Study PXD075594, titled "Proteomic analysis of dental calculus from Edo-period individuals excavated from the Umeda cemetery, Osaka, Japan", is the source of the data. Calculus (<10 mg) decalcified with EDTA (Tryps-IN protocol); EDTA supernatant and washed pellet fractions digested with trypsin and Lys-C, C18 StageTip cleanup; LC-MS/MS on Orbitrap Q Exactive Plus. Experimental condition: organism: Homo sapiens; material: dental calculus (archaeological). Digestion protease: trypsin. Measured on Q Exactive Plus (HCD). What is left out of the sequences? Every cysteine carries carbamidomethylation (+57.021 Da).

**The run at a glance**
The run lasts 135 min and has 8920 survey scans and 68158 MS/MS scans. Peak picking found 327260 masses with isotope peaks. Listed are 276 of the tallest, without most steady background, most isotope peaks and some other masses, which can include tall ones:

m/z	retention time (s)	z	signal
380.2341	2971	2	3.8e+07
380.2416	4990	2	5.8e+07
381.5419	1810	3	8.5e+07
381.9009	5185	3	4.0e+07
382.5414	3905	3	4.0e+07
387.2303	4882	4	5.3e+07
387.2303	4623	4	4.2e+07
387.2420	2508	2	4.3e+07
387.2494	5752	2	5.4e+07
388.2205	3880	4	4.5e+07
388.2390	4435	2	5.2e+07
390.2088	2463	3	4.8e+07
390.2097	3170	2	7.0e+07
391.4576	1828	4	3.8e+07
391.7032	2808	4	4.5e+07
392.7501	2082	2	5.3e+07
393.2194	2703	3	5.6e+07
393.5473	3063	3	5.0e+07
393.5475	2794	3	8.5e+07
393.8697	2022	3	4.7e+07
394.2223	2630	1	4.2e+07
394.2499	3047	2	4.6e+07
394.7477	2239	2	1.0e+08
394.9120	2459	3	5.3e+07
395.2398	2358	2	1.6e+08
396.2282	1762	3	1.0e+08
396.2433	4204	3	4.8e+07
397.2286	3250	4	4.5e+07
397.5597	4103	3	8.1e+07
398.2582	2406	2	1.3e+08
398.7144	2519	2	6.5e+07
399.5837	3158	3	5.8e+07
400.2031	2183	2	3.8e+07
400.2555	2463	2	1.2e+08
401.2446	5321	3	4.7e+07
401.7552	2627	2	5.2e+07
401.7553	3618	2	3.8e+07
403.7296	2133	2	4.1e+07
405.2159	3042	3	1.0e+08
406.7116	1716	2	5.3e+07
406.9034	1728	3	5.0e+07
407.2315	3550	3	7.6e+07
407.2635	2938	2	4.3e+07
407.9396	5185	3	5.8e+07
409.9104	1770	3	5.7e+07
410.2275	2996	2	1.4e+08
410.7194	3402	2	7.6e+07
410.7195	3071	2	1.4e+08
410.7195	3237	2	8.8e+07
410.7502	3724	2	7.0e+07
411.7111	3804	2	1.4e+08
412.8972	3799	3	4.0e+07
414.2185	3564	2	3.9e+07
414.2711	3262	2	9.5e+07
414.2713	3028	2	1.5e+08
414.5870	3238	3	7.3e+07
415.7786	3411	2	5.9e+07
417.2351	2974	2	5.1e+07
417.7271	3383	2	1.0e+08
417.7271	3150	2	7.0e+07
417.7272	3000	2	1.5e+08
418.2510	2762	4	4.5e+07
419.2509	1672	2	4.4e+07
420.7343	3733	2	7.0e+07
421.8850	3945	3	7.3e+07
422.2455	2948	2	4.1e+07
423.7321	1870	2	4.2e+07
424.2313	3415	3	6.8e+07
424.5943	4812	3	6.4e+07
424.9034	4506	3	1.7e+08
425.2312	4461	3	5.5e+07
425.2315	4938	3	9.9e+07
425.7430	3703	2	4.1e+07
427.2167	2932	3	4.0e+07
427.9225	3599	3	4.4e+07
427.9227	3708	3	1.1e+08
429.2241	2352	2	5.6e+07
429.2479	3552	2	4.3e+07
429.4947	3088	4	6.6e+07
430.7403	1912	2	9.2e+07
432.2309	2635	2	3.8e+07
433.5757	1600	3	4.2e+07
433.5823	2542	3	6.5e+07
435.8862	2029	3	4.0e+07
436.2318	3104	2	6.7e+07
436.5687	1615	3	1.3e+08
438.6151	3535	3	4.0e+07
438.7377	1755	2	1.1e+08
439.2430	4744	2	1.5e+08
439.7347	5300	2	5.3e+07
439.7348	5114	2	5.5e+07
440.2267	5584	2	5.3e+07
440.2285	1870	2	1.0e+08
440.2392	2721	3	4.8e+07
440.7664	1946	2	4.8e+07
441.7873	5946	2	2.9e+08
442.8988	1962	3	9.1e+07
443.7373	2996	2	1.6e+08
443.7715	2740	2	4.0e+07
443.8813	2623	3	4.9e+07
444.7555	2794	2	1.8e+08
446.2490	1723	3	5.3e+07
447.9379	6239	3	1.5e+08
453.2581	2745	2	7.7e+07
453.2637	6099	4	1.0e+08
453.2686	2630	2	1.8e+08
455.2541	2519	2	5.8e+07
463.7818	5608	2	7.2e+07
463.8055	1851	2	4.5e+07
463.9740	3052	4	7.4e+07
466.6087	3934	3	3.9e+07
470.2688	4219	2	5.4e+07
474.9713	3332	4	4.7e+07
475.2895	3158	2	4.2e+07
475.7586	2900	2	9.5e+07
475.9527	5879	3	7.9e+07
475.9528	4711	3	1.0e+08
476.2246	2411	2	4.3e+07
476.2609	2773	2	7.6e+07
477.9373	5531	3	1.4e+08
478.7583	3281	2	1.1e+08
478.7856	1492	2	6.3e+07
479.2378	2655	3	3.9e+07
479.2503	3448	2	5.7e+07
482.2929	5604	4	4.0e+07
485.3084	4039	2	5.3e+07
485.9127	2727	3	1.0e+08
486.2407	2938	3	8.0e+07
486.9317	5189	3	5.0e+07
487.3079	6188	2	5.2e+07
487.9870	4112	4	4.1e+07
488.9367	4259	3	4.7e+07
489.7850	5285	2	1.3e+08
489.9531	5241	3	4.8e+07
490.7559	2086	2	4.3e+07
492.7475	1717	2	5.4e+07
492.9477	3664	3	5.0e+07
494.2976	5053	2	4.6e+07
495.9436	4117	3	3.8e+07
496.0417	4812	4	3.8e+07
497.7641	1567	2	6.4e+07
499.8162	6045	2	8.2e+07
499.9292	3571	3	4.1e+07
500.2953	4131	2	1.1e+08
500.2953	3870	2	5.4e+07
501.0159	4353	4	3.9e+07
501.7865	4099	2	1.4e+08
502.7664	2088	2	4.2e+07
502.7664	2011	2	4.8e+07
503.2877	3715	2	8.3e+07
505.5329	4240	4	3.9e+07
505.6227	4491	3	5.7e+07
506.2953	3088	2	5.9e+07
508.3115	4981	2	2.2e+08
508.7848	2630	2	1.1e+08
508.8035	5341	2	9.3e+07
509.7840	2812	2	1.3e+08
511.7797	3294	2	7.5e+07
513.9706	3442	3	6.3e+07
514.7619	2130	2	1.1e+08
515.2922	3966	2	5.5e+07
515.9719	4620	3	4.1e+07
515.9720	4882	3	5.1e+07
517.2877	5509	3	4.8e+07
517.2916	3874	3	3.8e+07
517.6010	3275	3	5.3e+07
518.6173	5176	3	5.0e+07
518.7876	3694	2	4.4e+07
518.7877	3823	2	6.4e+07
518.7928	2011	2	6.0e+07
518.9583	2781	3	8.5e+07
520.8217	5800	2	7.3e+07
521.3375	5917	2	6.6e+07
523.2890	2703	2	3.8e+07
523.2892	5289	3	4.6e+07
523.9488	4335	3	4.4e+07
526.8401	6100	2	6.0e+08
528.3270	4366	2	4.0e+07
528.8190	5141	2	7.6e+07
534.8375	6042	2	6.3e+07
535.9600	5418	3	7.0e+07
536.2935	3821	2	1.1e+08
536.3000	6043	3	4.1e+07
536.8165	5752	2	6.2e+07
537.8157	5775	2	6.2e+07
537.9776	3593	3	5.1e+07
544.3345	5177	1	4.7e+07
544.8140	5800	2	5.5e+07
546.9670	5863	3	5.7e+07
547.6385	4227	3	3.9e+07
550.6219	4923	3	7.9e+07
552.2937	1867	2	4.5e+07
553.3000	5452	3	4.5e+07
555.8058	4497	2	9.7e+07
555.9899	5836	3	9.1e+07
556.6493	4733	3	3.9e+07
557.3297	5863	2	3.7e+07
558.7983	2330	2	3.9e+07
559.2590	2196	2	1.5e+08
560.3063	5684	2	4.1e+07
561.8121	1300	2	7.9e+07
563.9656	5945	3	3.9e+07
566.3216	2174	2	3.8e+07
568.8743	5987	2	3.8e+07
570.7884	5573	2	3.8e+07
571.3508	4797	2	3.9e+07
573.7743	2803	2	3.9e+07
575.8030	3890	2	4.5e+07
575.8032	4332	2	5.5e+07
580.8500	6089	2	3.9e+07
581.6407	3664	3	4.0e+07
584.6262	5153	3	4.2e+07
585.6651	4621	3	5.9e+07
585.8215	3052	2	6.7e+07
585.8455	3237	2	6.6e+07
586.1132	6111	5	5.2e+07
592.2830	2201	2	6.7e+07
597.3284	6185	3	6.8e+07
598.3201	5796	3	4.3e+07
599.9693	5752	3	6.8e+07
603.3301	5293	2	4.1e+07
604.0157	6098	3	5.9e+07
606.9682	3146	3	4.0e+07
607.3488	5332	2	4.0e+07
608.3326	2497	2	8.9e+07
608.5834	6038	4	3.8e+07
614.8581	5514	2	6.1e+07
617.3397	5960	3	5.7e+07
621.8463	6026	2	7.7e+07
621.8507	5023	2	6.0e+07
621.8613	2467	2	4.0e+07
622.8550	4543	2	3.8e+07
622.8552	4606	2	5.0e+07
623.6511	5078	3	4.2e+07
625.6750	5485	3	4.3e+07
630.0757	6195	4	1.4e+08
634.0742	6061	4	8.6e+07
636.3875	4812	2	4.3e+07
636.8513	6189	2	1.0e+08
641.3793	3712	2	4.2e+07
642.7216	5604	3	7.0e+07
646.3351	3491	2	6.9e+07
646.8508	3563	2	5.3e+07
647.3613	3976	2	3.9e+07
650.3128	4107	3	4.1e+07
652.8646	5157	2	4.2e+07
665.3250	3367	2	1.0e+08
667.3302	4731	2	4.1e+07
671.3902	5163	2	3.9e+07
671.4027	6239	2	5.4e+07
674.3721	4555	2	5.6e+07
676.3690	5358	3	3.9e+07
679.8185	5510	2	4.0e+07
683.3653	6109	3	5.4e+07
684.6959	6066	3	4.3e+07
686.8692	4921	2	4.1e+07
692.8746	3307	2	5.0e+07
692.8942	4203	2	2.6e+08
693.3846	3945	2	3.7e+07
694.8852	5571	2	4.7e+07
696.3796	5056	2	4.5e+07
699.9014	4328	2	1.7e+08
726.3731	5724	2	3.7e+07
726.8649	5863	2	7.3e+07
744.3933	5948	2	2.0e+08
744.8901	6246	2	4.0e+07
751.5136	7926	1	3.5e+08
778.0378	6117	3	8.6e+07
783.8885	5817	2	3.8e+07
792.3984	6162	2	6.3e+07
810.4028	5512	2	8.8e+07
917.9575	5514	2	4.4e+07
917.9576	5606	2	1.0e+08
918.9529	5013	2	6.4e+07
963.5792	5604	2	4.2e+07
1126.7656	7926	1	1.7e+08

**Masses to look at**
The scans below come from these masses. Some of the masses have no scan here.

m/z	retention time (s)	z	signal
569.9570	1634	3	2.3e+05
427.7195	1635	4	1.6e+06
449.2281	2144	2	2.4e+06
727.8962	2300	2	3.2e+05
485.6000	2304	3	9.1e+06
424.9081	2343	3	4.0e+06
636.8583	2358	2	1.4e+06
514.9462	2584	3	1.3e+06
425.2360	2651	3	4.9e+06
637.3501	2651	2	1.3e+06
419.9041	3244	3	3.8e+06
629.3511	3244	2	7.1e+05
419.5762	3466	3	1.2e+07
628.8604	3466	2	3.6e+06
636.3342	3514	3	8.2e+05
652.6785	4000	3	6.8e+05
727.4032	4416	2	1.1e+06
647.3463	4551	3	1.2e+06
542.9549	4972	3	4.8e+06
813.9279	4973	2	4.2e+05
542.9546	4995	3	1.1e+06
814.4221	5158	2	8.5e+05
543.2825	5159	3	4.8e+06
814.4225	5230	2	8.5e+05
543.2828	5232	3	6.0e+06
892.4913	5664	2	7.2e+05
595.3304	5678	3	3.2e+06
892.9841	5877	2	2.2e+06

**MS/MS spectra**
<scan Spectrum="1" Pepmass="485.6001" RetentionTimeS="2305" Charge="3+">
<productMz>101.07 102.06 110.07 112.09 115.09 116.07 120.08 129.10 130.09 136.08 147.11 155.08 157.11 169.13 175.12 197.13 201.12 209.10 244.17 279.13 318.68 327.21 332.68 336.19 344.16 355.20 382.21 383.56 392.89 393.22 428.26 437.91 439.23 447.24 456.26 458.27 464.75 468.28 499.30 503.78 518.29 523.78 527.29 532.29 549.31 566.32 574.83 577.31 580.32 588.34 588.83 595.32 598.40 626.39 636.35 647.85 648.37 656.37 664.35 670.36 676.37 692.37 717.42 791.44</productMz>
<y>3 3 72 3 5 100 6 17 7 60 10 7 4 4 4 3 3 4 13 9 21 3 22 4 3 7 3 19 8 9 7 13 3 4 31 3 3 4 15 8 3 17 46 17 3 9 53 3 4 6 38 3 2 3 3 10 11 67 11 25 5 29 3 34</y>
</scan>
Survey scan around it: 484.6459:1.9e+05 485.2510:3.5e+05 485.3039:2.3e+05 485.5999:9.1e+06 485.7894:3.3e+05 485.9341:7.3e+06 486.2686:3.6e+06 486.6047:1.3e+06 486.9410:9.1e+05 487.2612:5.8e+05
Ions assigned:
y1 +P: 116.07
y2 +Y: 279.13
y6: 692.37
y7 +V: 791.44
y8^2 +H: 464.75
b3 +RVA: 327.21
b4 +E: 456.26
b5 +A: 527.29
b6 +H: 664.35
b6^2: 332.68
b7^2 +V: 382.21
b9^2 +SR: 503.78
b10^2 +G: 532.29
b11^2 +L: 588.83
b12^2 +Y: 670.36
b2-NH3^2: 120.08
b4-NH3: 439.23
b10-NH3^2: 523.78
b11-NH3^2: 580.32
a4: 428.26
a5: 499.30
a6: 636.35
int. AH: 209.10
imm. E: 102.06
imm. H: 110.07
imm. R-NH3: 112.09
imm. Y: 136.08
Assignment: RVAEAHVSRGLYP (0.99)

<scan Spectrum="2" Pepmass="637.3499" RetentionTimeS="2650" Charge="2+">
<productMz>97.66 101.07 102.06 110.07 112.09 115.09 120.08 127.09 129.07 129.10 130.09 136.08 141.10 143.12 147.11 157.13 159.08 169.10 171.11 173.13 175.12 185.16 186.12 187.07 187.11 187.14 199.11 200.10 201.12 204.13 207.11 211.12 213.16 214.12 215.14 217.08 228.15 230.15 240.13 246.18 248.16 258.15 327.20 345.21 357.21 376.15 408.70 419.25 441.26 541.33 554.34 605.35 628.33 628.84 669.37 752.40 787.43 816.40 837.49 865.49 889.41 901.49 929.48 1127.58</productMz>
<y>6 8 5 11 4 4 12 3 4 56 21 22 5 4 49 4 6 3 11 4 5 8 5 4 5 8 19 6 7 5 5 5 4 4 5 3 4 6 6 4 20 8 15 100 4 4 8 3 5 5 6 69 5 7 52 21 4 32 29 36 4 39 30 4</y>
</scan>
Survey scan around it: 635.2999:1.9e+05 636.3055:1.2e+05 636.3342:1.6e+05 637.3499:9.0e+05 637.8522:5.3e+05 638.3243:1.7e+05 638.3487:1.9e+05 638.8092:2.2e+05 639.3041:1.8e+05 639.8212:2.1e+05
Ions assigned:
y1 +K: 147.11
y2 +T: 248.16
y3 +P: 345.21
b2 +AR: 228.15
b5 +AAA: 441.26
b6 +L: 554.34
b7 +N(+0.98): 669.37
b8 +M(+15.99): 816.40
b8^2: 408.70
b9 +I: 929.48
b11 +PT: 1127.58
y1-H2O: 129.10
y1-NH3: 130.09
y2-H2O: 230.15
y3-H2O: 327.20
y5-CH4SO: 541.33
b2-NH3: 211.12
b8-CH4SO: 752.40
b9-CH4SO: 865.49
a9: 901.49
p-CH4SO^2: 605.35
p-NH3^2: 628.84
int. PT-CO: 171.11
int. PT: 199.11
int. AAA: 214.12
int. LN(+0.98)M(+15.99): 376.15
imm. R-NH3: 112.09
Assignment: ARAAALN(+0.98)M(+15.99)IPTK (0.99)

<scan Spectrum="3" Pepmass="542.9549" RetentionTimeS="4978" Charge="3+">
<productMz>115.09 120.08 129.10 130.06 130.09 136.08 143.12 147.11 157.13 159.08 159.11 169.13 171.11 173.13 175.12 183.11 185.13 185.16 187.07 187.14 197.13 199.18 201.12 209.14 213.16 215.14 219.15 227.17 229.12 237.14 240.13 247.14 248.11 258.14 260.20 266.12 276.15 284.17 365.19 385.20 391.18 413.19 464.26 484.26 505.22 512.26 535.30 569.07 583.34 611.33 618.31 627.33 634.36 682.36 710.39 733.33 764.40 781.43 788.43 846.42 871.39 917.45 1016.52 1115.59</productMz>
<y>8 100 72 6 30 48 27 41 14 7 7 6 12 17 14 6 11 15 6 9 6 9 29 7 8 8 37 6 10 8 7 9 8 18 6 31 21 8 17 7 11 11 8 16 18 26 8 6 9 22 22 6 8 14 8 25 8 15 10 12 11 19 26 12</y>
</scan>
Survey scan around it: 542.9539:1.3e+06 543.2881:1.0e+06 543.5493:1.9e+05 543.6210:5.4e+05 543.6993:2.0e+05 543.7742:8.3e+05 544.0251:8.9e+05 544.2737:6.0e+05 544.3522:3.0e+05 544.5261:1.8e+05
Ions assigned:
y1 +K: 147.11
y2 +E: 276.15
y3 +D: 391.18
y4 +N: 505.22
y5 +I: 618.31
y6 +D: 733.33
y7 +I: 846.42
y8 +A: 917.45
y9 +V: 1016.52
y10 +V: 1115.59
b2 +VF: 247.14
b5 +GAH: 512.26
b6 +V: 611.33
b7 +V: 710.39
b8 +A: 781.43
y1-H2O: 129.10
y1-NH3: 130.09
y2-H2O: 258.14
y2-NH3^2: 130.06
a2: 219.15
a5: 484.26
int. VA-CO: 143.12
int. AI-CO: 157.13
int. VA: 171.11
int. AI: 185.13
int. ID-CO: 201.12
int. HV-CO: 209.14
int. ID: 229.12
int. HV: 237.14
int. GAH: 266.12
int. GAHV: 365.19
int. FGAH: 413.19
imm. F: 120.08
Assignment: VFGAHVVAIDINDEK (0.99)

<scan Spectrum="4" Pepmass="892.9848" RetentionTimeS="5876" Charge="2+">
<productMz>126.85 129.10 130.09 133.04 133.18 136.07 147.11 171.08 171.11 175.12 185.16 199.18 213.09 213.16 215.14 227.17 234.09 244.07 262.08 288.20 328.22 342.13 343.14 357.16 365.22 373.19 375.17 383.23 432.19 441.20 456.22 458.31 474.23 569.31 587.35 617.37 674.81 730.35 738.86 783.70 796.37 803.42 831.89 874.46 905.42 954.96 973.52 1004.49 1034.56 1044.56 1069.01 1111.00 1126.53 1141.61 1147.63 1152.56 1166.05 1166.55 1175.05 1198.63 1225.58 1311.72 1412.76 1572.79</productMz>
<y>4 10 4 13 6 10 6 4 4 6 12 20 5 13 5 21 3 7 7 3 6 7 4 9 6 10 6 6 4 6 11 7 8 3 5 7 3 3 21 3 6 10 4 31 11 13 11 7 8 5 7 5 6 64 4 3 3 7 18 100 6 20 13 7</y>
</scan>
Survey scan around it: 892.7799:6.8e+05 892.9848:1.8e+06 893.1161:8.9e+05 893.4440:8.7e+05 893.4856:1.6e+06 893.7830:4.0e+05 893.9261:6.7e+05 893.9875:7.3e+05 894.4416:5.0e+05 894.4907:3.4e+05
Ions assigned:
y1 +R: 175.12
y2 +L: 288.20
y4 +GI: 458.31
y5 +E: 587.35
y7 +SQ(+0.98): 803.42
y8 +A: 874.46
y9 +V: 973.52
y10 +A: 1044.56
y11 +P: 1141.61
y12 +G: 1198.63
y13 +L: 1311.72
y14 +T: 1412.76
y15 +C: 1572.79
b2 +IV: 213.16
b3 +C: 373.19
b4 +T: 474.23
b4-H2O: 456.22
b5-H2O: 569.31
a2: 185.16
int. LG: 171.11
int. IL-CO: 199.18
int. TL: 215.14
int. IL: 227.17
int. CT-CO: 234.09
int. CT-H2O: 244.07
int. CT: 262.08
int. CTL-H2O: 357.16
int. CTL: 375.17
int. CTLG: 432.19
imm. C(cam): 133.04
Assignment: IVCTLGPAVASQ(+0.98)EGILR (0.98)

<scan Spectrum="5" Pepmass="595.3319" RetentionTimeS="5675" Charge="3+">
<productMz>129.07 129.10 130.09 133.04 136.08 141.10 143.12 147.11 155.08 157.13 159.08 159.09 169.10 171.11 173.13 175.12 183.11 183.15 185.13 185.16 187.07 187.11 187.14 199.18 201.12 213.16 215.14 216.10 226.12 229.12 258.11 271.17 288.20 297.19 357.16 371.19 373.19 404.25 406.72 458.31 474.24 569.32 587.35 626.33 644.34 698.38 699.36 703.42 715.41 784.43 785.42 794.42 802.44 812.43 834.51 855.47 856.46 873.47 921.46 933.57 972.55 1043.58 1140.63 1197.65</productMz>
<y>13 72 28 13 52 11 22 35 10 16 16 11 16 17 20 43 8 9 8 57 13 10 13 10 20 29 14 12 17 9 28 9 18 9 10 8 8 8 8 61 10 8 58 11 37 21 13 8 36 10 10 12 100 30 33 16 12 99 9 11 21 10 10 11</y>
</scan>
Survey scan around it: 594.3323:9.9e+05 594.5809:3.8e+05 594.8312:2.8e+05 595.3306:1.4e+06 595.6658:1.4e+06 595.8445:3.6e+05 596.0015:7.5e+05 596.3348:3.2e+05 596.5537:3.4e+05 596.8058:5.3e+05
Compared with scan 4, the neutral mass is about 0.98 Da lighter. Shared peaks include scan 4's b2, b3, b4, y1, y2, y4 and y5. Shifted by that mass: scan 4's y7 to 802.44, y8 to 873.47, y9 to 972.55, y10 to 1043.58, y11 to 1140.63.
Ions assigned:
y1 +R: 175.12
y2 +L: 288.20
y4 +GI: 458.31
y5 +E: 587.35
y6 +Q: 715.41
y7 +S: 802.44
y8 +A: 873.47
y9 +V: 972.55
y10 +A: 1043.58
y11 +P: 1140.63
y12 +G: 1197.65
b2 +IV: 213.16
b3 +C: 373.19
b4 +T: 474.24
b6 +LG: 644.34
b8 +PA: 812.43
y2-NH3: 271.17
y6-NH3: 698.38
y7-H2O: 784.43
y8-H2O: 855.47
y8-NH3: 856.46
b6-H2O: 626.33
b8-H2O: 794.42
a2: 185.16
int. PA-CO: 141.10
int. LG-CO: 143.12
int. GP: 155.08
int. AS: 159.08
int. PA: 169.10
int. LG: 171.11
int. EG: 187.07
int. TL-CO: 187.14
int. TL: 215.14
int. SQ: 216.10
int. GPA: 226.12
int. QE: 258.11
imm. C(cam): 133.04
Assignment: IVCTLGPAVASQEGILR (0.99)

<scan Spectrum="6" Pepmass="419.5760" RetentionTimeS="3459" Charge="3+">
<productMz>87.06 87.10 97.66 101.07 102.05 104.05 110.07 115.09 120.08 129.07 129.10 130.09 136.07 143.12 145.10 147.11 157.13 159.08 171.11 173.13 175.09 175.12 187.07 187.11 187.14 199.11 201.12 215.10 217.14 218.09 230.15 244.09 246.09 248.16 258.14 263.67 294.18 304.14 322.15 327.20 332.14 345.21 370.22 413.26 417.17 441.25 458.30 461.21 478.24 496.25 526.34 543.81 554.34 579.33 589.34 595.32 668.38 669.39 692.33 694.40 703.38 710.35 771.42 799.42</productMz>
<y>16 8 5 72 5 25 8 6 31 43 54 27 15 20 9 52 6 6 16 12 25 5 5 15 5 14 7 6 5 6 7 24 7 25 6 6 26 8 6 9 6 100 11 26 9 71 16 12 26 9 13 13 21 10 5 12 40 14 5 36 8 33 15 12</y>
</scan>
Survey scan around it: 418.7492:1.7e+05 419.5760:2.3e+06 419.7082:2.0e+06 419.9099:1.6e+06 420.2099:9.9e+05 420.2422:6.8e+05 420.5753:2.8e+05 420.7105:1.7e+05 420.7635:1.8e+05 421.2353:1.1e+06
Relative to scan 2, the neutral mass is about 16.98 Da lighter. The peaks in common include that scan's b5, b6, y1, y2 and y3. Moved by the same mass: that scan's b8 to 799.42.
Ions assigned:
y1 +K: 147.11
y2 +T: 248.16
y3 +P: 345.21
y4 +I: 458.30
y5 +M: 589.34
y6 +N: 703.38
b4: 370.22
b5 +A: 441.25
b6 +L: 554.34
b7 +N: 668.38
b8 +M: 799.42
y1-H2O: 129.10
y1-NH3: 130.09
y2-H2O: 230.15
y3-H2O: 327.20
a5: 413.26
a6: 526.34
a8: 771.42
imm. N: 87.06
imm. M: 104.05
Assignment: ARAAALNMIPTK (0.99)

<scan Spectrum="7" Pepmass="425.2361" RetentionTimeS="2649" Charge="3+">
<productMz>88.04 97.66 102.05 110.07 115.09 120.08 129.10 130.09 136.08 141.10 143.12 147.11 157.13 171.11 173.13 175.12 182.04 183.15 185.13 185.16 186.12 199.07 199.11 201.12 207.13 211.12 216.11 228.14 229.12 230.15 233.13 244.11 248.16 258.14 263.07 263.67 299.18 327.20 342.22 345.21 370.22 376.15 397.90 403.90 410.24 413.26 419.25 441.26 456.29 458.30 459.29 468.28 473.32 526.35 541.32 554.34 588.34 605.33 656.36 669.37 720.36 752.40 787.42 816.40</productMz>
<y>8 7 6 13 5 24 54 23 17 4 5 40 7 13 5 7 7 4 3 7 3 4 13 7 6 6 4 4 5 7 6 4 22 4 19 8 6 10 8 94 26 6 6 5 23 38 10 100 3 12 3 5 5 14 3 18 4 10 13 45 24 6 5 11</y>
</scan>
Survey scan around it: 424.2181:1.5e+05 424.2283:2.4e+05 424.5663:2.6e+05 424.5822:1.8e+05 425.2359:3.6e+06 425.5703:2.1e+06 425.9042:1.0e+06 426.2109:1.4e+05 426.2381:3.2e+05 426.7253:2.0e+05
The same neutral mass as scan 2, at another charge and at about the same time. Recurring here: that scan's b2, b5, b6, b7, b8, y1, y2 and y3.
Ions assigned:
y1 +K: 147.11
y2 +T: 248.16
y3 +P: 345.21
y4 +I: 458.30
y5 +M(+15.99): 605.33
y6 +N(+0.98): 720.36
b2 +AR: 228.14
b3 +A: 299.18
b4 +A: 370.22
b5 +A: 441.26
b6 +L: 554.34
b7 +N(+0.98): 669.37
b8 +M(+15.99): 816.40
y1-H2O: 129.10
y1-NH3: 130.09
y2-H2O: 230.15
y3-H2O: 327.20
y6-CH4SO: 656.36
b2-NH3: 211.12
b8-CH4SO: 752.40
a4: 342.22
a5: 413.26
a6: 526.35
p-CH4SO^3: 403.90
int. AL-CO: 157.13
int. PT-CO: 171.11
int. AL: 185.13
int. PT: 199.11
int. LN(+0.98)-CO: 201.12
int. LN(+0.98): 229.12
int. N(+0.98)M(+15.99): 263.07
int. LN(+0.98)M(+15.99): 376.15
Assignment: ARAAALN(+0.98)M(+15.99)IPTK (0.99)

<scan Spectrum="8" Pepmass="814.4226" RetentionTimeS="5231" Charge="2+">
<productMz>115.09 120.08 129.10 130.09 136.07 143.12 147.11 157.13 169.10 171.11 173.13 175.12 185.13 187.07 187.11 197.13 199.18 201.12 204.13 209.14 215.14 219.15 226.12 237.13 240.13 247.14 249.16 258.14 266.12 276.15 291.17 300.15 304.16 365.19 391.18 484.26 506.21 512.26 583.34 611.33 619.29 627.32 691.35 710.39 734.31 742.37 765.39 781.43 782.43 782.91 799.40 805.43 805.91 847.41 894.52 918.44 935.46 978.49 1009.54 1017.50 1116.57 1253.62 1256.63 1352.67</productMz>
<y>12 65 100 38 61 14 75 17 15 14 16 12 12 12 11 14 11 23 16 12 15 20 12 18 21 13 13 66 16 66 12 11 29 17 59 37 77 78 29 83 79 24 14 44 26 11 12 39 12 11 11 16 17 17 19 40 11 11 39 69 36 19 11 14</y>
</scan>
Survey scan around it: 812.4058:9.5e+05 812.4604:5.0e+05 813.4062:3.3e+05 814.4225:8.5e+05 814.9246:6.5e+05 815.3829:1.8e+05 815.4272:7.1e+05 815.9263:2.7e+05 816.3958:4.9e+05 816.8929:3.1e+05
Against scan 3, the neutral mass is about 0.99 Da heavier. The peaks in common include scan 3's b2, b5, b6, b7, b8, y1, y2 and y3. Moved by the same mass: scan 3's y4 to 506.21, y5 to 619.29, y6 to 734.31, y7 to 847.41, y8 to 918.44.
Ions assigned:
y1 +K: 147.11
y2 +E: 276.15
y3 +D: 391.18
y4 +N(+0.98): 506.21
y5 +I: 619.29
y6 +D: 734.31
y7 +I: 847.41
y8 +A: 918.44
y9 +V: 1017.50
y10 +V: 1116.57
y11 +H: 1253.62
y11^2: 627.32
y13^2 +GA: 691.35
b2 +VF: 247.14
b3 +G: 304.16
b5 +AH: 512.26
b6 +V: 611.33
b7 +V: 710.39
b8 +A: 781.43
b9 +I: 894.52
b10 +D: 1009.54
b13 +IN(+0.98)D: 1352.67
y1-H2O: 129.10
y1-NH3: 130.09
y2-H2O: 258.14
a2: 219.15
a5: 484.26
a6: 583.34
p-NH3^2: 805.91
int. VA-CO: 143.12
int. AI-CO: 157.13
int. VA: 171.11
int. AI: 185.13
int. HV-CO: 209.14
int. HV: 237.13
int. GAH: 266.12
int. AID: 300.15
int. GAHV: 365.19
imm. F: 120.08
Assignment: VFGAHVVAIDIN(+0.98)DEK (0.99)

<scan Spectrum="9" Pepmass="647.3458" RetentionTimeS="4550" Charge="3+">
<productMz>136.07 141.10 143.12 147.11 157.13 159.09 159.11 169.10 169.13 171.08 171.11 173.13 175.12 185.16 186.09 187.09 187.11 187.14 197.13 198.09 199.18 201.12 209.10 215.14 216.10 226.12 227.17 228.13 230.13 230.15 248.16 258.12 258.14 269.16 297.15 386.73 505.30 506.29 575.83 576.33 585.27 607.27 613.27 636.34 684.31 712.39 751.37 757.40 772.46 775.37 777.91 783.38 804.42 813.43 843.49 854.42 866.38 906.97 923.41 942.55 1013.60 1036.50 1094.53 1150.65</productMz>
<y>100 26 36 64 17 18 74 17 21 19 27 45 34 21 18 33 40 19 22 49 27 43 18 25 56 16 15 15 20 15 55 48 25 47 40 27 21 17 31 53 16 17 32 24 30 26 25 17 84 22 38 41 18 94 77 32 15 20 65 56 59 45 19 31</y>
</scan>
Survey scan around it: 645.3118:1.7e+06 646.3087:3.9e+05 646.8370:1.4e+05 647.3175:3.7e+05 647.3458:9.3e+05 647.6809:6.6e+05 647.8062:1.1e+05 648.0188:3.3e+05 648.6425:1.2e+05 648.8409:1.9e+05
Ions assigned:
y1 +K: 147.11
y2 +T: 248.16
y5 +SGI: 505.30
y6 +A: 576.33
y8 +PV: 772.46
y8^2: 386.73
y9 +A: 843.49
y10 +V: 942.55
y11 +A: 1013.60
y12 +H: 1150.65
y12^2: 575.83
y15^2 +TTA: 712.39
y16^2 +M: 777.91
y17^2 +A: 813.43
b3 +GAS: 216.10
y2-H2O: 230.15
y4-NH3^2: 201.12
y17-H2O^2: 804.42
b3-H2O: 198.09
b4-H2O: 297.15
int. AP-CO: 141.10
int. VA-CO: 143.12
int. SV-CO: 159.11
int. AP: 169.10
int. PV-CO: 169.13
int. VA: 171.11
int. SV: 187.11
int. IT-CO: 187.14
int. PV: 197.13
int. AH: 209.10
int. IT: 215.14
int. ASV: 258.14
Assignment: GASVAMTTAHAVAPVASGITK (0.99)
Likely co-fragmented peptide: AWLGDDYAQVR, charge 2, m/z 647.31; its peaks: y1 175.12, b2 258.12, y5 636.34, y6 751.37, y8 923.41, y9 1036.50

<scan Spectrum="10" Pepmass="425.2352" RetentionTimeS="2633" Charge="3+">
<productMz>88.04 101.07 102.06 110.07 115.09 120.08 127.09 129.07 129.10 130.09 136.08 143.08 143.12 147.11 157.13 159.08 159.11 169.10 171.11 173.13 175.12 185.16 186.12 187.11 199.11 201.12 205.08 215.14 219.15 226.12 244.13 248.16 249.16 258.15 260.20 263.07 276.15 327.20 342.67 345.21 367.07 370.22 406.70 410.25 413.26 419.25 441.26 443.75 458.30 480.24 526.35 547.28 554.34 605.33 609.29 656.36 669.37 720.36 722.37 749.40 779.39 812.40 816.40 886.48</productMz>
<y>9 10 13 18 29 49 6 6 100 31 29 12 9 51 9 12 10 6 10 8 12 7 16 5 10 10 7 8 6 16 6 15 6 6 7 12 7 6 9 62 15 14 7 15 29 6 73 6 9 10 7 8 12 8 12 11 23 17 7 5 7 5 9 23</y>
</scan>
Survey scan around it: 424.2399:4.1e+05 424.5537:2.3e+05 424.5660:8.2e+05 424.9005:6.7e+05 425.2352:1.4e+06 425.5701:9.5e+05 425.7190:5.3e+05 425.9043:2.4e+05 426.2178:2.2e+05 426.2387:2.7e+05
Same neutral mass as scan 2, at another charge and at about the same time. Recurring here: scan 2's b5, b6, b7, b8, y1, y2 and y3.
Ions assigned:
y1 +K: 147.11
y2 +T: 248.16
y3 +P: 345.21
y4 +I: 458.30
y5 +M(+15.99): 605.33
y6 +N(+0.98): 720.36
b4: 370.22
b5 +A: 441.26
b6 +L: 554.34
b7 +N(+0.98): 669.37
b8 +M(+15.99): 816.40
y1-H2O: 129.10
y1-NH3: 130.09
y3-H2O: 327.20
y6-CH4SO: 656.36
a5: 413.26
a6: 526.35
Assignment: ARAAALN(+0.98)M(+15.99)IPTK (0.99)

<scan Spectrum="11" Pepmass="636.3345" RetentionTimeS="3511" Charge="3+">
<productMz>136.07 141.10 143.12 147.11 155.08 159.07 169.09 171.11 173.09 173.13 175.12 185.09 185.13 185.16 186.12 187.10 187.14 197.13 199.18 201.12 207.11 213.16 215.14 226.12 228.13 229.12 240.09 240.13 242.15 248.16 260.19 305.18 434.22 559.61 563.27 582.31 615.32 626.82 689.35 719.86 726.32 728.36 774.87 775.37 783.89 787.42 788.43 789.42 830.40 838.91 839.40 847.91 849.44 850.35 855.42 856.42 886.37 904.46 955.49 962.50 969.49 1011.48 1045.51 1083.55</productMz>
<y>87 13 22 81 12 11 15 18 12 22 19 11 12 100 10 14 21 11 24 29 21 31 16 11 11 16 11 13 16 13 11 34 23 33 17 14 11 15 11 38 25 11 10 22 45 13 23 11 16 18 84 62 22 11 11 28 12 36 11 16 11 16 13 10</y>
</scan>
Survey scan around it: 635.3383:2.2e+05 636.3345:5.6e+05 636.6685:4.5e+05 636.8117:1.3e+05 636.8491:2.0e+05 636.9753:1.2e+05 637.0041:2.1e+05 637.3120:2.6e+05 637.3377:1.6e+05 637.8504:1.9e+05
Ions assigned:
y1 +K: 147.11
y2 +T: 248.16
y3 +G: 305.18
y4 +E: 434.22
y5 +E: 563.27
y6 +Y: 726.32
y7 +I: 839.40
y13^2: 719.86
y14^2 +Q: 783.89
y15^2 +Q: 847.91
y16^2 +L: 904.46
b2 +VL: 213.16
y14-NH3^2: 775.37
y15-H2O^2: 838.91
a2: 185.16
int. GL-CO: 143.12
int. TG: 159.07
int. GL: 171.11
int. DI-CO: 201.12
int. DI: 229.12
int. LQ: 242.15
imm. Y: 136.07
Assignment: VLQQGLRTGDIYEEGTK (0.99)

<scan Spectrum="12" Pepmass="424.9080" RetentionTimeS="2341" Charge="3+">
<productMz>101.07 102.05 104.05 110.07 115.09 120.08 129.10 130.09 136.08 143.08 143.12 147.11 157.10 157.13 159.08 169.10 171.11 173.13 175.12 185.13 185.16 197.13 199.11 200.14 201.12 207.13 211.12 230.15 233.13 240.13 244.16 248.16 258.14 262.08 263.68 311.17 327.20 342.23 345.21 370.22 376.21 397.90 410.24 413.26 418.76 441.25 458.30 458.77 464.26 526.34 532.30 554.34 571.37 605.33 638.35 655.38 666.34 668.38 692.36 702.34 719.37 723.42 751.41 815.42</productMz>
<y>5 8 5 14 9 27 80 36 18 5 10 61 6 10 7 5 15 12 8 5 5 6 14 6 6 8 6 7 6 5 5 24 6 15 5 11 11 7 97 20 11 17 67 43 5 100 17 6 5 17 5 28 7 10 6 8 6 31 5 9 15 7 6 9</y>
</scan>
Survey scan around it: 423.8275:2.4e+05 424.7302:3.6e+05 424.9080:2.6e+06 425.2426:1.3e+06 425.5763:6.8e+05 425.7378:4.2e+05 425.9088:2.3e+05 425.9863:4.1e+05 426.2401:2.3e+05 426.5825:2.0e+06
Against scan 10, the neutral mass is about 0.98 Da lighter. Recurring here: scan 10's b4, b5, b6, y1, y2, y3, y4 and y5. Shifted by that mass: that scan's b7 to 668.38, b8 to 815.42, y6 to 719.37.
Ions assigned:
y1 +K: 147.11
y2 +T: 248.16
y3 +P: 345.21
y4 +I: 458.30
y5 +M(+15.99): 605.33
y6 +N: 719.37
b4: 370.22
b5 +A: 441.25
b6 +L: 554.34
b7 +N: 668.38
b8 +M(+15.99): 815.42
y1-H2O: 129.10
y1-NH3: 130.09
y2-H2O: 230.15
y3-H2O: 327.20
y6-CH4SO: 655.38
y6-NH3: 702.34
b2-NH3: 211.12
b8-CH4SO: 751.41
a4: 342.23
a5: 413.26
a6: 526.34
int. AA-CO: 115.09
int. AA: 143.08
int. AL-CO: 157.13
int. PT-CO: 171.11
int. AL: 185.13
int. PT: 199.11
int. NM(+15.99): 262.08
imm. M: 104.05
Assignment: ARAAALNM(+15.99)IPTK (0.99)

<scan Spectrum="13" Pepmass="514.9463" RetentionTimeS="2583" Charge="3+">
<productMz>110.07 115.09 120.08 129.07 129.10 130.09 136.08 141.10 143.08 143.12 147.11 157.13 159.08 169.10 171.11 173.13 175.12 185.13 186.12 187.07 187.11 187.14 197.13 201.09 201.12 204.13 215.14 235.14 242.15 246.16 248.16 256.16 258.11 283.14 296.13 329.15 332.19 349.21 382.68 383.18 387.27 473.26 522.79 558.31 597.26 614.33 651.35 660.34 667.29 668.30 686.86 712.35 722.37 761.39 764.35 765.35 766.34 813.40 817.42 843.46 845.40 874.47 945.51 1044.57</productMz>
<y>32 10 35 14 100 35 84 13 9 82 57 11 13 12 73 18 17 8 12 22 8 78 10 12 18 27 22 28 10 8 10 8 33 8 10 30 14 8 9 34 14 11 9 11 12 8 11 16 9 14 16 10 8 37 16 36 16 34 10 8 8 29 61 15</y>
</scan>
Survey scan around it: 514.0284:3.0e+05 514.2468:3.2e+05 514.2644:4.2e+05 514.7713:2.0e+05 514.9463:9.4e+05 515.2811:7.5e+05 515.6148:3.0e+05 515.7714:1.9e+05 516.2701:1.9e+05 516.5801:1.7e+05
Ions assigned:
y1 +K: 147.11
y2 +G: 204.13
y4 +GA: 332.19
y7 +GRN(+0.98): 660.34
y8 +T: 761.39
y9 +L: 874.47
y10 +A: 945.51
y10^2: 473.26
y11 +V: 1044.57
y11^2: 522.79
y12^2 +A: 558.31
y14^2 +GE: 651.35
y15^2 +A: 686.86
y16^2 +A: 722.37
b2 +VA: 171.11
b3 +A: 242.15
y1-H2O: 129.10
y1-NH3: 130.09
y2-H2O: 186.12
y2-NH3: 187.11
a2: 143.12
int. AGE: 258.11
int. AAGE: 329.15
Assignment: VAAGEAVALTGRN(+0.98)GAGK (0.98)

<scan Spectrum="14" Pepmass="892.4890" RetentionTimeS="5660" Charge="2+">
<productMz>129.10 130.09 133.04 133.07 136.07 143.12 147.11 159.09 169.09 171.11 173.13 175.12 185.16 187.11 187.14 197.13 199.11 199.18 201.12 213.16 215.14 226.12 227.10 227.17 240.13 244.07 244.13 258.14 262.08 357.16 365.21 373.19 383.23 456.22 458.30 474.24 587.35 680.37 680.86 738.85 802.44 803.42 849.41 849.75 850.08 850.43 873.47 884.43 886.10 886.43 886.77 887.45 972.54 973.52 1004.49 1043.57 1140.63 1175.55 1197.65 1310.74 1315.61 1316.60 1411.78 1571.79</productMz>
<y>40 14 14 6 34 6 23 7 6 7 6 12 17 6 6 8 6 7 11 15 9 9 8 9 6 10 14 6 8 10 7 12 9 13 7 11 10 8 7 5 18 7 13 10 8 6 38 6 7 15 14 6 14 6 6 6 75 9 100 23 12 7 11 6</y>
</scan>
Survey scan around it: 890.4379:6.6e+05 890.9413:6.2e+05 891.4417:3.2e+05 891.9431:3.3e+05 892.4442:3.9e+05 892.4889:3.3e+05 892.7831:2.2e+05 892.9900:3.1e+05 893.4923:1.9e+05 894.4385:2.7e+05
Same neutral mass as scan 5, in a different charge state and at about the same time. Shared peaks include scan 5's y4, y5, y7, y8, y9, y10, y11 and y12.
Ions assigned:
y1 +R: 175.12
y4 +GIL: 458.30
y5 +E: 587.35
y7 +SQ: 802.44
y8 +A: 873.47
y9 +V: 972.54
y10 +A: 1043.57
y11 +P: 1140.63
y12 +G: 1197.65
y13 +L: 1310.74
y14 +T: 1411.78
y15 +C: 1571.79
b2 +IV: 213.16
b3 +C: 373.19
b4 +T: 474.24
b4-H2O: 456.22
a2: 185.16
int. LG-CO: 143.12
int. PA: 169.09
int. LG: 171.11
int. TL-CO: 187.14
int. TL-H2O: 197.13
int. IL-CO: 199.18
int. TL: 215.14
int. GPA: 226.12
int. IL: 227.17
int. VAS-H2O: 240.13
int. CT-H2O: 244.07
int. VAS: 258.14
int. CT: 262.08
imm. C(cam): 133.04
Assignment: IVCTLGPAVASQEGILR (0.99)

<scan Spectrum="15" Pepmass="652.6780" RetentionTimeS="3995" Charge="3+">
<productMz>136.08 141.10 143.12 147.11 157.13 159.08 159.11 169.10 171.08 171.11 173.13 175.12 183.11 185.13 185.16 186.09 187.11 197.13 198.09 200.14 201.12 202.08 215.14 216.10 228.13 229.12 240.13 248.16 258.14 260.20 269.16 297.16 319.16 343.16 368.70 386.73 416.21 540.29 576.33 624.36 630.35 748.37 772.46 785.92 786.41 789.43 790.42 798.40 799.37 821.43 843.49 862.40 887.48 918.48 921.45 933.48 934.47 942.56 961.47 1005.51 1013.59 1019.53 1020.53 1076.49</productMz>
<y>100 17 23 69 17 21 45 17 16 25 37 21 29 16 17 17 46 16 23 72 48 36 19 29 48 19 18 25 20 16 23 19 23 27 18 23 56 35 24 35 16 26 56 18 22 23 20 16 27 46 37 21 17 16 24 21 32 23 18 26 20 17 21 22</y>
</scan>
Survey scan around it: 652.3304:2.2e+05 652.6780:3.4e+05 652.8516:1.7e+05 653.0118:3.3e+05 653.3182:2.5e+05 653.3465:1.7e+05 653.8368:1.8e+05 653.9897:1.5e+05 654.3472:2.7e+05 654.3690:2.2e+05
Compared with scan 9, this peptide measures about 16.00 Da heavier. The peaks in common include scan 9's y1, y2, y6, y8, y8^2, y9, y10 and y11. Moved by the same mass, divided by the ion's charge: scan 9's y16^2 to 785.92, y17^2 to 821.43.
Ions assigned:
y1 +K: 147.11
y2 +T: 248.16
y6: 576.33
y8 +PV: 772.46
y8^2: 386.73
y9 +A: 843.49
y10 +V: 942.56
y11 +A: 1013.59
y16^2: 785.92
y17^2 +A: 821.43
b3 +GAS: 216.10
b18^2: 798.40
y4-NH3^2: 201.12
y17-CH4SO^2: 789.43
b3-H2O: 198.09
b4-H2O: 297.16
int. ASV-H2O: 240.13
int. ASV: 258.14
y16^2 iso1: 786.41
Assignment: GASVAM(+15.99)TTAHAVAPVASGITK (0.99)

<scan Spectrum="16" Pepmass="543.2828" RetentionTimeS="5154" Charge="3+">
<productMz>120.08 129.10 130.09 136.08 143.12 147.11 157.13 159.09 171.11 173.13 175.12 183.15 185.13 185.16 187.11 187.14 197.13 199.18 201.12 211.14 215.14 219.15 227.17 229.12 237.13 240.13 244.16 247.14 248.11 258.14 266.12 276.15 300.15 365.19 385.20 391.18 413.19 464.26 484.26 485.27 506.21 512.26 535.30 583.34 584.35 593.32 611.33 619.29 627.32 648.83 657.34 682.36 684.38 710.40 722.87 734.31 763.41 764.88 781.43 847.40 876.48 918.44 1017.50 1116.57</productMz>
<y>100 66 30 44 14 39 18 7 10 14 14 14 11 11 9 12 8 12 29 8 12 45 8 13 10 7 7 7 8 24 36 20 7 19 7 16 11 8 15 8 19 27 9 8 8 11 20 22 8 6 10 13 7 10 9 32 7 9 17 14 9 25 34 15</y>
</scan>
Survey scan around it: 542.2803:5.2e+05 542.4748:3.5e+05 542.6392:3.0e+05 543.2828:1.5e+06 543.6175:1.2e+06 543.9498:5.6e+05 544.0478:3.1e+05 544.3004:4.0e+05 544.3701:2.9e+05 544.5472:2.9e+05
The same neutral mass as scan 8, in a different charge state. The peaks in common include that scan's y4, y5, y6, y7, y8, y9, y10 and y11^2.
Ions assigned:
y1 +K: 147.11
y2 +E: 276.15
y3 +D: 391.18
y4 +N(+0.98): 506.21
y5 +I: 619.29
y6 +D: 734.31
y7 +I: 847.40
y8 +A: 918.44
y9 +V: 1017.50
y10 +V: 1116.57
y11^2 +H: 627.32
y14^2 +FGA: 764.88
b2 +VF: 247.14
b5 +GAH: 512.26
b6 +V: 611.33
b7 +V: 710.40
b8 +A: 781.43
y1-H2O: 129.10
y1-NH3: 130.09
y2-H2O: 258.14
b6-H2O: 593.32
a2: 219.15
a5: 484.26
int. VA-CO: 143.12
int. AI-CO: 157.13
int. VA: 171.11
int. AI: 185.13
int. ID-CO: 201.12
int. ID: 229.12
int. HV: 237.13
int. GAH: 266.12
int. AID: 300.15
int. GAHV: 365.19
int. FGAH: 413.19
imm. F: 120.08
Assignment: VFGAHVVAIDIN(+0.98)DEK (0.99)

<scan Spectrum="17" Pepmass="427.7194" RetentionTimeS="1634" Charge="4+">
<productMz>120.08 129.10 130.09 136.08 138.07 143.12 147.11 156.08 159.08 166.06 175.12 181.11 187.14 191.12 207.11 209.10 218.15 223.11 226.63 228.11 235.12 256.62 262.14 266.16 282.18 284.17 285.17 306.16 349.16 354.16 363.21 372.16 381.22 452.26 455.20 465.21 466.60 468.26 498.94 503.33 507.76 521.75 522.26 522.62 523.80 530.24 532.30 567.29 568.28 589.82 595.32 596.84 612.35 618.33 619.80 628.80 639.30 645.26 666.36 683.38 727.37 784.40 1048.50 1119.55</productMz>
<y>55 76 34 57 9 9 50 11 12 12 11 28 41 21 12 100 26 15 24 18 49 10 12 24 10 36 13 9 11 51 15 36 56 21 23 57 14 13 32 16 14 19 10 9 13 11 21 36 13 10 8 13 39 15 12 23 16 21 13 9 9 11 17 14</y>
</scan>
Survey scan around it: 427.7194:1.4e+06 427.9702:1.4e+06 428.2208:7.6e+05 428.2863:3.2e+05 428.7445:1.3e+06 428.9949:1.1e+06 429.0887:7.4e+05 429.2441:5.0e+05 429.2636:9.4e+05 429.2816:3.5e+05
Ions assigned:
y1 +K: 147.11
y2 +H: 284.17
y3 +P: 381.22
y3^2: 191.12
y4 +A: 452.26
y4^2: 226.63
y5 +D: 567.29
y6 +V: 666.36
y9^2 +QRL: 532.30
y10^2 +D: 589.82
y11^2 +G: 618.33
b2 +HA: 209.10
b3 +Y: 372.16
b5 +TG: 530.24
b6 +D: 645.26
b8^2 +QR: 465.21
b9^2 +L: 521.75
b11^2 +VD: 628.80
y1-H2O: 129.10
y1-NH3: 130.09
y2-H2O: 266.16
y3-H2O: 363.21
b3-H2O: 354.16
b4-H2O: 455.20
b4-H2O^2: 228.11
b5-H2O^2: 256.62
b11-H2O^2: 619.80
a2: 181.11
int. TG: 159.08
int. PH: 235.12
int. QR: 285.17
int. APH: 306.16
imm. Y: 136.08
Assignment: HAYTGDQRLVDAPHK (0.99)

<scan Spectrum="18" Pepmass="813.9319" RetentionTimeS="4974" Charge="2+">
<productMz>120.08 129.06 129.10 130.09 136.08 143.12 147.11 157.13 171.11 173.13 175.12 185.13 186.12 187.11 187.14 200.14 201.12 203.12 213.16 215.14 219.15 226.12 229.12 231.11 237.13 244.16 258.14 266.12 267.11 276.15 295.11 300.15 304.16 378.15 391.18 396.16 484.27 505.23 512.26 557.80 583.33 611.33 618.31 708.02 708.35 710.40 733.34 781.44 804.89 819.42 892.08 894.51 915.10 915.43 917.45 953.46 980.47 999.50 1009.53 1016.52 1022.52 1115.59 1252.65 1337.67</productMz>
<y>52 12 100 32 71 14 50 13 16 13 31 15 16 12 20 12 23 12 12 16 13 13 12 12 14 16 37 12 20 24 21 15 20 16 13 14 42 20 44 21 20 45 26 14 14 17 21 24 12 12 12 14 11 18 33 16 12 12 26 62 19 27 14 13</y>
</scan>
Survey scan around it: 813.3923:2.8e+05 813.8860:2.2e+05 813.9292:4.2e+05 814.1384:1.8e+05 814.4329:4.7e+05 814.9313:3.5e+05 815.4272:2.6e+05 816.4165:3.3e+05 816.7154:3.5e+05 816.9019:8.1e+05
The same neutral mass as scan 3, in a different charge state and at about the same time. Recurring here: that scan's y2, y3, y4, y5, y6, y8, y9 and y10.
Ions assigned:
y1 +K: 147.11
y2 +E: 276.15
y3 +D: 391.18
y4 +N: 505.23
y5 +I: 618.31
y6 +D: 733.34
y8 +AI: 917.45
y9 +V: 1016.52
y10 +V: 1115.59
y11 +H: 1252.65
b3 +VFG: 304.16
b5 +AH: 512.26
b6 +V: 611.33
b7 +V: 710.40
b8 +A: 781.44
b9 +I: 894.51
b10 +D: 1009.53
y1-H2O: 129.10
y1-NH3: 130.09
y2-H2O: 258.14
y9-NH3: 999.50
a2: 219.15
a5: 484.27
a6: 583.33
int. GA: 129.06
int. VA-CO: 143.12
int. AI-CO: 157.13
int. VA: 171.11
int. AI: 185.13
int. ID-CO: 201.12
int. ID: 229.12
int. HV: 237.13
int. GAH: 266.12
int. AID: 300.15
imm. F: 120.08
Assignment: VFGAHVVAIDINDEK (0.99)

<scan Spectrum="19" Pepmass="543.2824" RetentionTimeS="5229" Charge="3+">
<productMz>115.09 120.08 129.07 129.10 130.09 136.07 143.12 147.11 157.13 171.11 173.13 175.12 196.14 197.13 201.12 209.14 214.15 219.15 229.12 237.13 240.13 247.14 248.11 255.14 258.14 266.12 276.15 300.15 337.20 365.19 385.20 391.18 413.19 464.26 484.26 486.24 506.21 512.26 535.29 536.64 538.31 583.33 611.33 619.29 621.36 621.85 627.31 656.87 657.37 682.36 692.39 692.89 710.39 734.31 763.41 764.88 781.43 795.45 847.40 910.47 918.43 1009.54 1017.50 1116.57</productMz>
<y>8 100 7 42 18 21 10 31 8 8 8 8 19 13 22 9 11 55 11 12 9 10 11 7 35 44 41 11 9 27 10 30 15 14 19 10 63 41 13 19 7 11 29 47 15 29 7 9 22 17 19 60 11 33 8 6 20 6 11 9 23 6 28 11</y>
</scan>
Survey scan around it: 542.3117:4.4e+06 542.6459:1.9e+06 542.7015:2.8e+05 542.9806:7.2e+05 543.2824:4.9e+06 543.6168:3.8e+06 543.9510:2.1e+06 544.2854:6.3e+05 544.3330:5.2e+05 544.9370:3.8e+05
Same precursor as scan 16. The peaks in common include scan 16's y5, y6, y7, y8, y9, y10, y11^2 and y14^2.
Ions assigned:
y1 +K: 147.11
y2 +E: 276.15
y3 +D: 391.18
y4 +N(+0.98): 506.21
y5 +I: 619.29
y6 +D: 734.31
y7 +I: 847.40
y8 +A: 918.43
y9 +V: 1017.50
y10 +V: 1116.57
y11^2 +H: 627.31
y14^2 +FGA: 764.88
b2 +VF: 247.14
b5 +GAH: 512.26
b6 +V: 611.33
b7 +V: 710.39
b8 +A: 781.43
b10 +ID: 1009.54
y1-H2O: 129.10
y1-NH3: 130.09
y2-H2O: 258.14
b7-H2O: 692.39
a2: 219.15
a5: 484.26
a6: 583.33
int. GA: 129.07
int. VA-CO: 143.12
int. VA: 171.11
int. ID-CO: 201.12
int. HV-CO: 209.14
int. ID: 229.12
int. HV: 237.13
int. GAH: 266.12
int. AID: 300.15
int. GAHV: 365.19
int. FGAH: 413.19
imm. F: 120.08
Assignment: VFGAHVVAIDIN(+0.98)DEK (0.99)

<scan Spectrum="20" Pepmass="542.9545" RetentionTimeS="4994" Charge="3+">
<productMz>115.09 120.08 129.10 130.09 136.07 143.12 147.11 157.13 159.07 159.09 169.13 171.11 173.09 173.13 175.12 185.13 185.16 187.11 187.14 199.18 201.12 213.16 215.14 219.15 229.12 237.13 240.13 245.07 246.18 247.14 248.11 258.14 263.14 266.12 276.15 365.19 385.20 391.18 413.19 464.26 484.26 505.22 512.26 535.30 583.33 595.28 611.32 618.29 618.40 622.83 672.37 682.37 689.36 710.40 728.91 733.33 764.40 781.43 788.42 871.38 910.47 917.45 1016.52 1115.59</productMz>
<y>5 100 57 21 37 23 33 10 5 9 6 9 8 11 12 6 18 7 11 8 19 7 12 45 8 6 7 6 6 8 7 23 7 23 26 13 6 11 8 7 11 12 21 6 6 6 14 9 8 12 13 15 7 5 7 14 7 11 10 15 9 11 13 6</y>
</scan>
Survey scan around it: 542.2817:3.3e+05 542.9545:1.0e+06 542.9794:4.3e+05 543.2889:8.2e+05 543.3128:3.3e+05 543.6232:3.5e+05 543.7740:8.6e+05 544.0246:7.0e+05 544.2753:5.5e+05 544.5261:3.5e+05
Same precursor as scan 3 and at about the same time. Recurring here: scan 3's y1, y2, y3, y4, y6, y8, y9 and y10.
Ions assigned:
y1 +K: 147.11
y2 +E: 276.15
y3 +D: 391.18
y4 +N: 505.22
y6 +DI: 733.33
y8 +AI: 917.45
y9 +V: 1016.52
y10 +V: 1115.59
b2 +VF: 247.14
b5 +GAH: 512.26
b6 +V: 611.32
b7 +V: 710.40
b8 +A: 781.43
y1-H2O: 129.10
y1-NH3: 130.09
y2-H2O: 258.14
a2: 219.15
a5: 484.26
a6: 583.33
int. VA-CO: 143.12
int. AI-CO: 157.13
int. VA: 171.11
int. AI: 185.13
int. ID-CO: 201.12
int. ID: 229.12
int. HV: 237.13
int. DE: 245.07
int. GAH: 266.12
int. GAHV: 365.19
int. FGAH: 413.19
imm. F: 120.08
Assignment: VFGAHVVAIDINDEK (0.99)

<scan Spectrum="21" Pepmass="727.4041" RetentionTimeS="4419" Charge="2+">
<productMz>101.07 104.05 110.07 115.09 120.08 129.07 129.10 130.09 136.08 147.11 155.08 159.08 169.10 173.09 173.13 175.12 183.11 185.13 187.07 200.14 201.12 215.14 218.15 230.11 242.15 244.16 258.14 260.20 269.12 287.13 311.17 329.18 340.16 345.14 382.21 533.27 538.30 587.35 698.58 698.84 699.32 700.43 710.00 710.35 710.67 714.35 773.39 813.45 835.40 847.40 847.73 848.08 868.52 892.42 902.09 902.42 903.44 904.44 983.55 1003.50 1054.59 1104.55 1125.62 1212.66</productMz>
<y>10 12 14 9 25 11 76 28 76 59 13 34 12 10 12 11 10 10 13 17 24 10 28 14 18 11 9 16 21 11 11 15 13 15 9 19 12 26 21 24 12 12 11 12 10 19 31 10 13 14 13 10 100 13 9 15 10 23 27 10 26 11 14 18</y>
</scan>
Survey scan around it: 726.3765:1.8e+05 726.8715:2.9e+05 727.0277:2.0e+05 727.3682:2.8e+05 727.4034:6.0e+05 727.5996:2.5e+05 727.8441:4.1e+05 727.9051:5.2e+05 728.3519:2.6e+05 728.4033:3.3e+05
Ions assigned:
y1 +K: 147.11
y2 +A: 218.15
y6: 587.35
y7 +I: 700.43
y9 +PA: 868.52
y10 +D: 983.55
y11 +A: 1054.59
y12 +A: 1125.62
y13 +S: 1212.66
b2 +AG: 129.07
b3 +I: 242.15
b4 +S: 329.18
y1-H2O: 129.10
y1-NH3: 130.09
y2-H2O: 200.14
y2-NH3: 201.12
b4-H2O: 311.17
b5-H2O: 382.21
a2: 101.07
int. SAA: 230.11
int. GIS: 258.14
int. SAAD: 345.14
int. PAIGAQ: 538.30
Assignment: AGISAADPAIGAQIAK (0.99)

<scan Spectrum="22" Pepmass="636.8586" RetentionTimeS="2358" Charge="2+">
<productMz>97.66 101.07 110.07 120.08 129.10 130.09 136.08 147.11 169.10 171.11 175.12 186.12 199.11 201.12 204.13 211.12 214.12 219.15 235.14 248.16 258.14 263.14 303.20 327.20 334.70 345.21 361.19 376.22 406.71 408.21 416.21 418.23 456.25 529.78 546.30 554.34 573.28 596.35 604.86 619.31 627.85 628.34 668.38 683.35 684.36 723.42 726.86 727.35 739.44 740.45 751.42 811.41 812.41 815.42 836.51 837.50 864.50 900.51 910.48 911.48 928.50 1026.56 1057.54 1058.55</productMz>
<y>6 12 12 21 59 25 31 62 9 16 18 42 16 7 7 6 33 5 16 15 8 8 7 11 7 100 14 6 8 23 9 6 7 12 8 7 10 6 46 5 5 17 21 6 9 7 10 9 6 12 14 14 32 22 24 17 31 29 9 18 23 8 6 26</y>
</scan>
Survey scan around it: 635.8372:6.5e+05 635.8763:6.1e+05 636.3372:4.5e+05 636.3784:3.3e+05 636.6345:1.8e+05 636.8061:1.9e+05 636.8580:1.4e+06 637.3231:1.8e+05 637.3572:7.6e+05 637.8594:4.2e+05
The same neutral mass as scan 12, at another charge and at about the same time. The peaks in common include scan 12's b6, b7, b8, y1, y2 and y3.
Ions assigned:
y1 +K: 147.11
y2 +T: 248.16
y3 +P: 345.21
b6: 554.34
b7 +N: 668.38
b7^2: 334.70
b8 +M(+15.99): 815.42
b8^2: 408.21
b9 +I: 928.50
y1-H2O: 129.10
y1-NH3: 130.09
y3-H2O: 327.20
b2-NH3: 211.12
b8-CH4SO: 751.42
b9-CH4SO: 864.50
b9-H2O: 910.48
b9-NH3: 911.48
b9-NH3^2: 456.25
a9: 900.51
p-CH4SO^2: 604.86
p-H2O^2: 627.85
p-NH3^2: 628.34
int. AAA: 214.12
Assignment: ARAAALNM(+15.99)IPTK (0.99)

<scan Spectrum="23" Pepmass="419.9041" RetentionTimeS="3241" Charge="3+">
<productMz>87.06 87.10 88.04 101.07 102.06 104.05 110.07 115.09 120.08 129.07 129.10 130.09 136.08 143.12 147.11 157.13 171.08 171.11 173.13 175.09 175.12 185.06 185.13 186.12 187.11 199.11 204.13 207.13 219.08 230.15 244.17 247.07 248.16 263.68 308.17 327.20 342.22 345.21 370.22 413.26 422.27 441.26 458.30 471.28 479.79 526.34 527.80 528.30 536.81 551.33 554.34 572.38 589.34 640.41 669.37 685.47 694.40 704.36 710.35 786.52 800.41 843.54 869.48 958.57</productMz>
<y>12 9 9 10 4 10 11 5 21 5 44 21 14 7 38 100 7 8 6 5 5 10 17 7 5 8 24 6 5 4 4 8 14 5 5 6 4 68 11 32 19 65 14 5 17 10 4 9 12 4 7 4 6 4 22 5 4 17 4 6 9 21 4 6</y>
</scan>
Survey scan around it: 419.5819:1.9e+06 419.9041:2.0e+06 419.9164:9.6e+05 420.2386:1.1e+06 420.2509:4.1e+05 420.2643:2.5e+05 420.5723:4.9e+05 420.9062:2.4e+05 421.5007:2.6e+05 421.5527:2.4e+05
Compared with scan 6, this peptide measures about 0.98 Da heavier. Recurring here: that scan's b4, b5, b6, y1, y2, y3, y4 and y5. Shifted by that mass: that scan's b7 to 669.37, b8 to 800.41, y6 to 704.36.
Ions assigned:
y1 +K: 147.11
y2 +T: 248.16
y3 +P: 345.21
y4 +I: 458.30
y5 +M: 589.34
y6 +N(+0.98): 704.36
b4: 370.22
b5 +A: 441.26
b6 +L: 554.34
b7 +N(+0.98): 669.37
b8 +M: 800.41
y1-H2O: 129.10
y1-NH3: 130.09
y2-H2O: 230.15
y3-H2O: 327.20
a4: 342.22
a5: 413.26
a6: 526.34
imm. M: 104.05
Assignment: ARAAALN(+0.98)MIPTK (0.99)

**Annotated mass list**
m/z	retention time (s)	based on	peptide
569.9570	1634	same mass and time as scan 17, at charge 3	HAYTGDQRLVDAPHK
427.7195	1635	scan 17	HAYTGDQRLVDAPHK
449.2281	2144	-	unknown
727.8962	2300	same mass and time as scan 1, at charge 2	RVAEAHVSRGLYP
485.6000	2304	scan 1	RVAEAHVSRGLYP
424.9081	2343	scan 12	ARAAALNM(+15.99)IPTK
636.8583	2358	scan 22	ARAAALNM(+15.99)IPTK
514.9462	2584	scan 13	VAAGEAVALTGRN(+0.98)GAGK
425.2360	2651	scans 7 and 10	ARAAALN(+0.98)M(+15.99)IPTK
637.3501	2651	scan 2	ARAAALN(+0.98)M(+15.99)IPTK
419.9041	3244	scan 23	ARAAALN(+0.98)MIPTK
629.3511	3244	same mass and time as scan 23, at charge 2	ARAAALN(+0.98)MIPTK
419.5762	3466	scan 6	ARAAALNMIPTK
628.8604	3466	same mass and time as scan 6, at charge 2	ARAAALNMIPTK
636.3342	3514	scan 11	VLQQGLRTGDIYEEGTK
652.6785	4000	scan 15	GASVAM(+15.99)TTAHAVAPVASGITK
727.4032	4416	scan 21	AGISAADPAIGAQIAK
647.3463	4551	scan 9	GASVAMTTAHAVAPVASGITK
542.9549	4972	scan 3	VFGAHVVAIDINDEK
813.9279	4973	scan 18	VFGAHVVAIDINDEK
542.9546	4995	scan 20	VFGAHVVAIDINDEK
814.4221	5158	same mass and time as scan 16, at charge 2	VFGAHVVAIDIN(+0.98)DEK
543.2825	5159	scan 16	VFGAHVVAIDIN(+0.98)DEK
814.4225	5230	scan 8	VFGAHVVAIDIN(+0.98)DEK
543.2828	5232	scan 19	VFGAHVVAIDIN(+0.98)DEK
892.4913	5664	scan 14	IVCTLGPAVASQEGILR
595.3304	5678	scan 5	IVCTLGPAVASQEGILR
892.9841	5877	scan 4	IVCTLGPAVASQ(+0.98)EGILR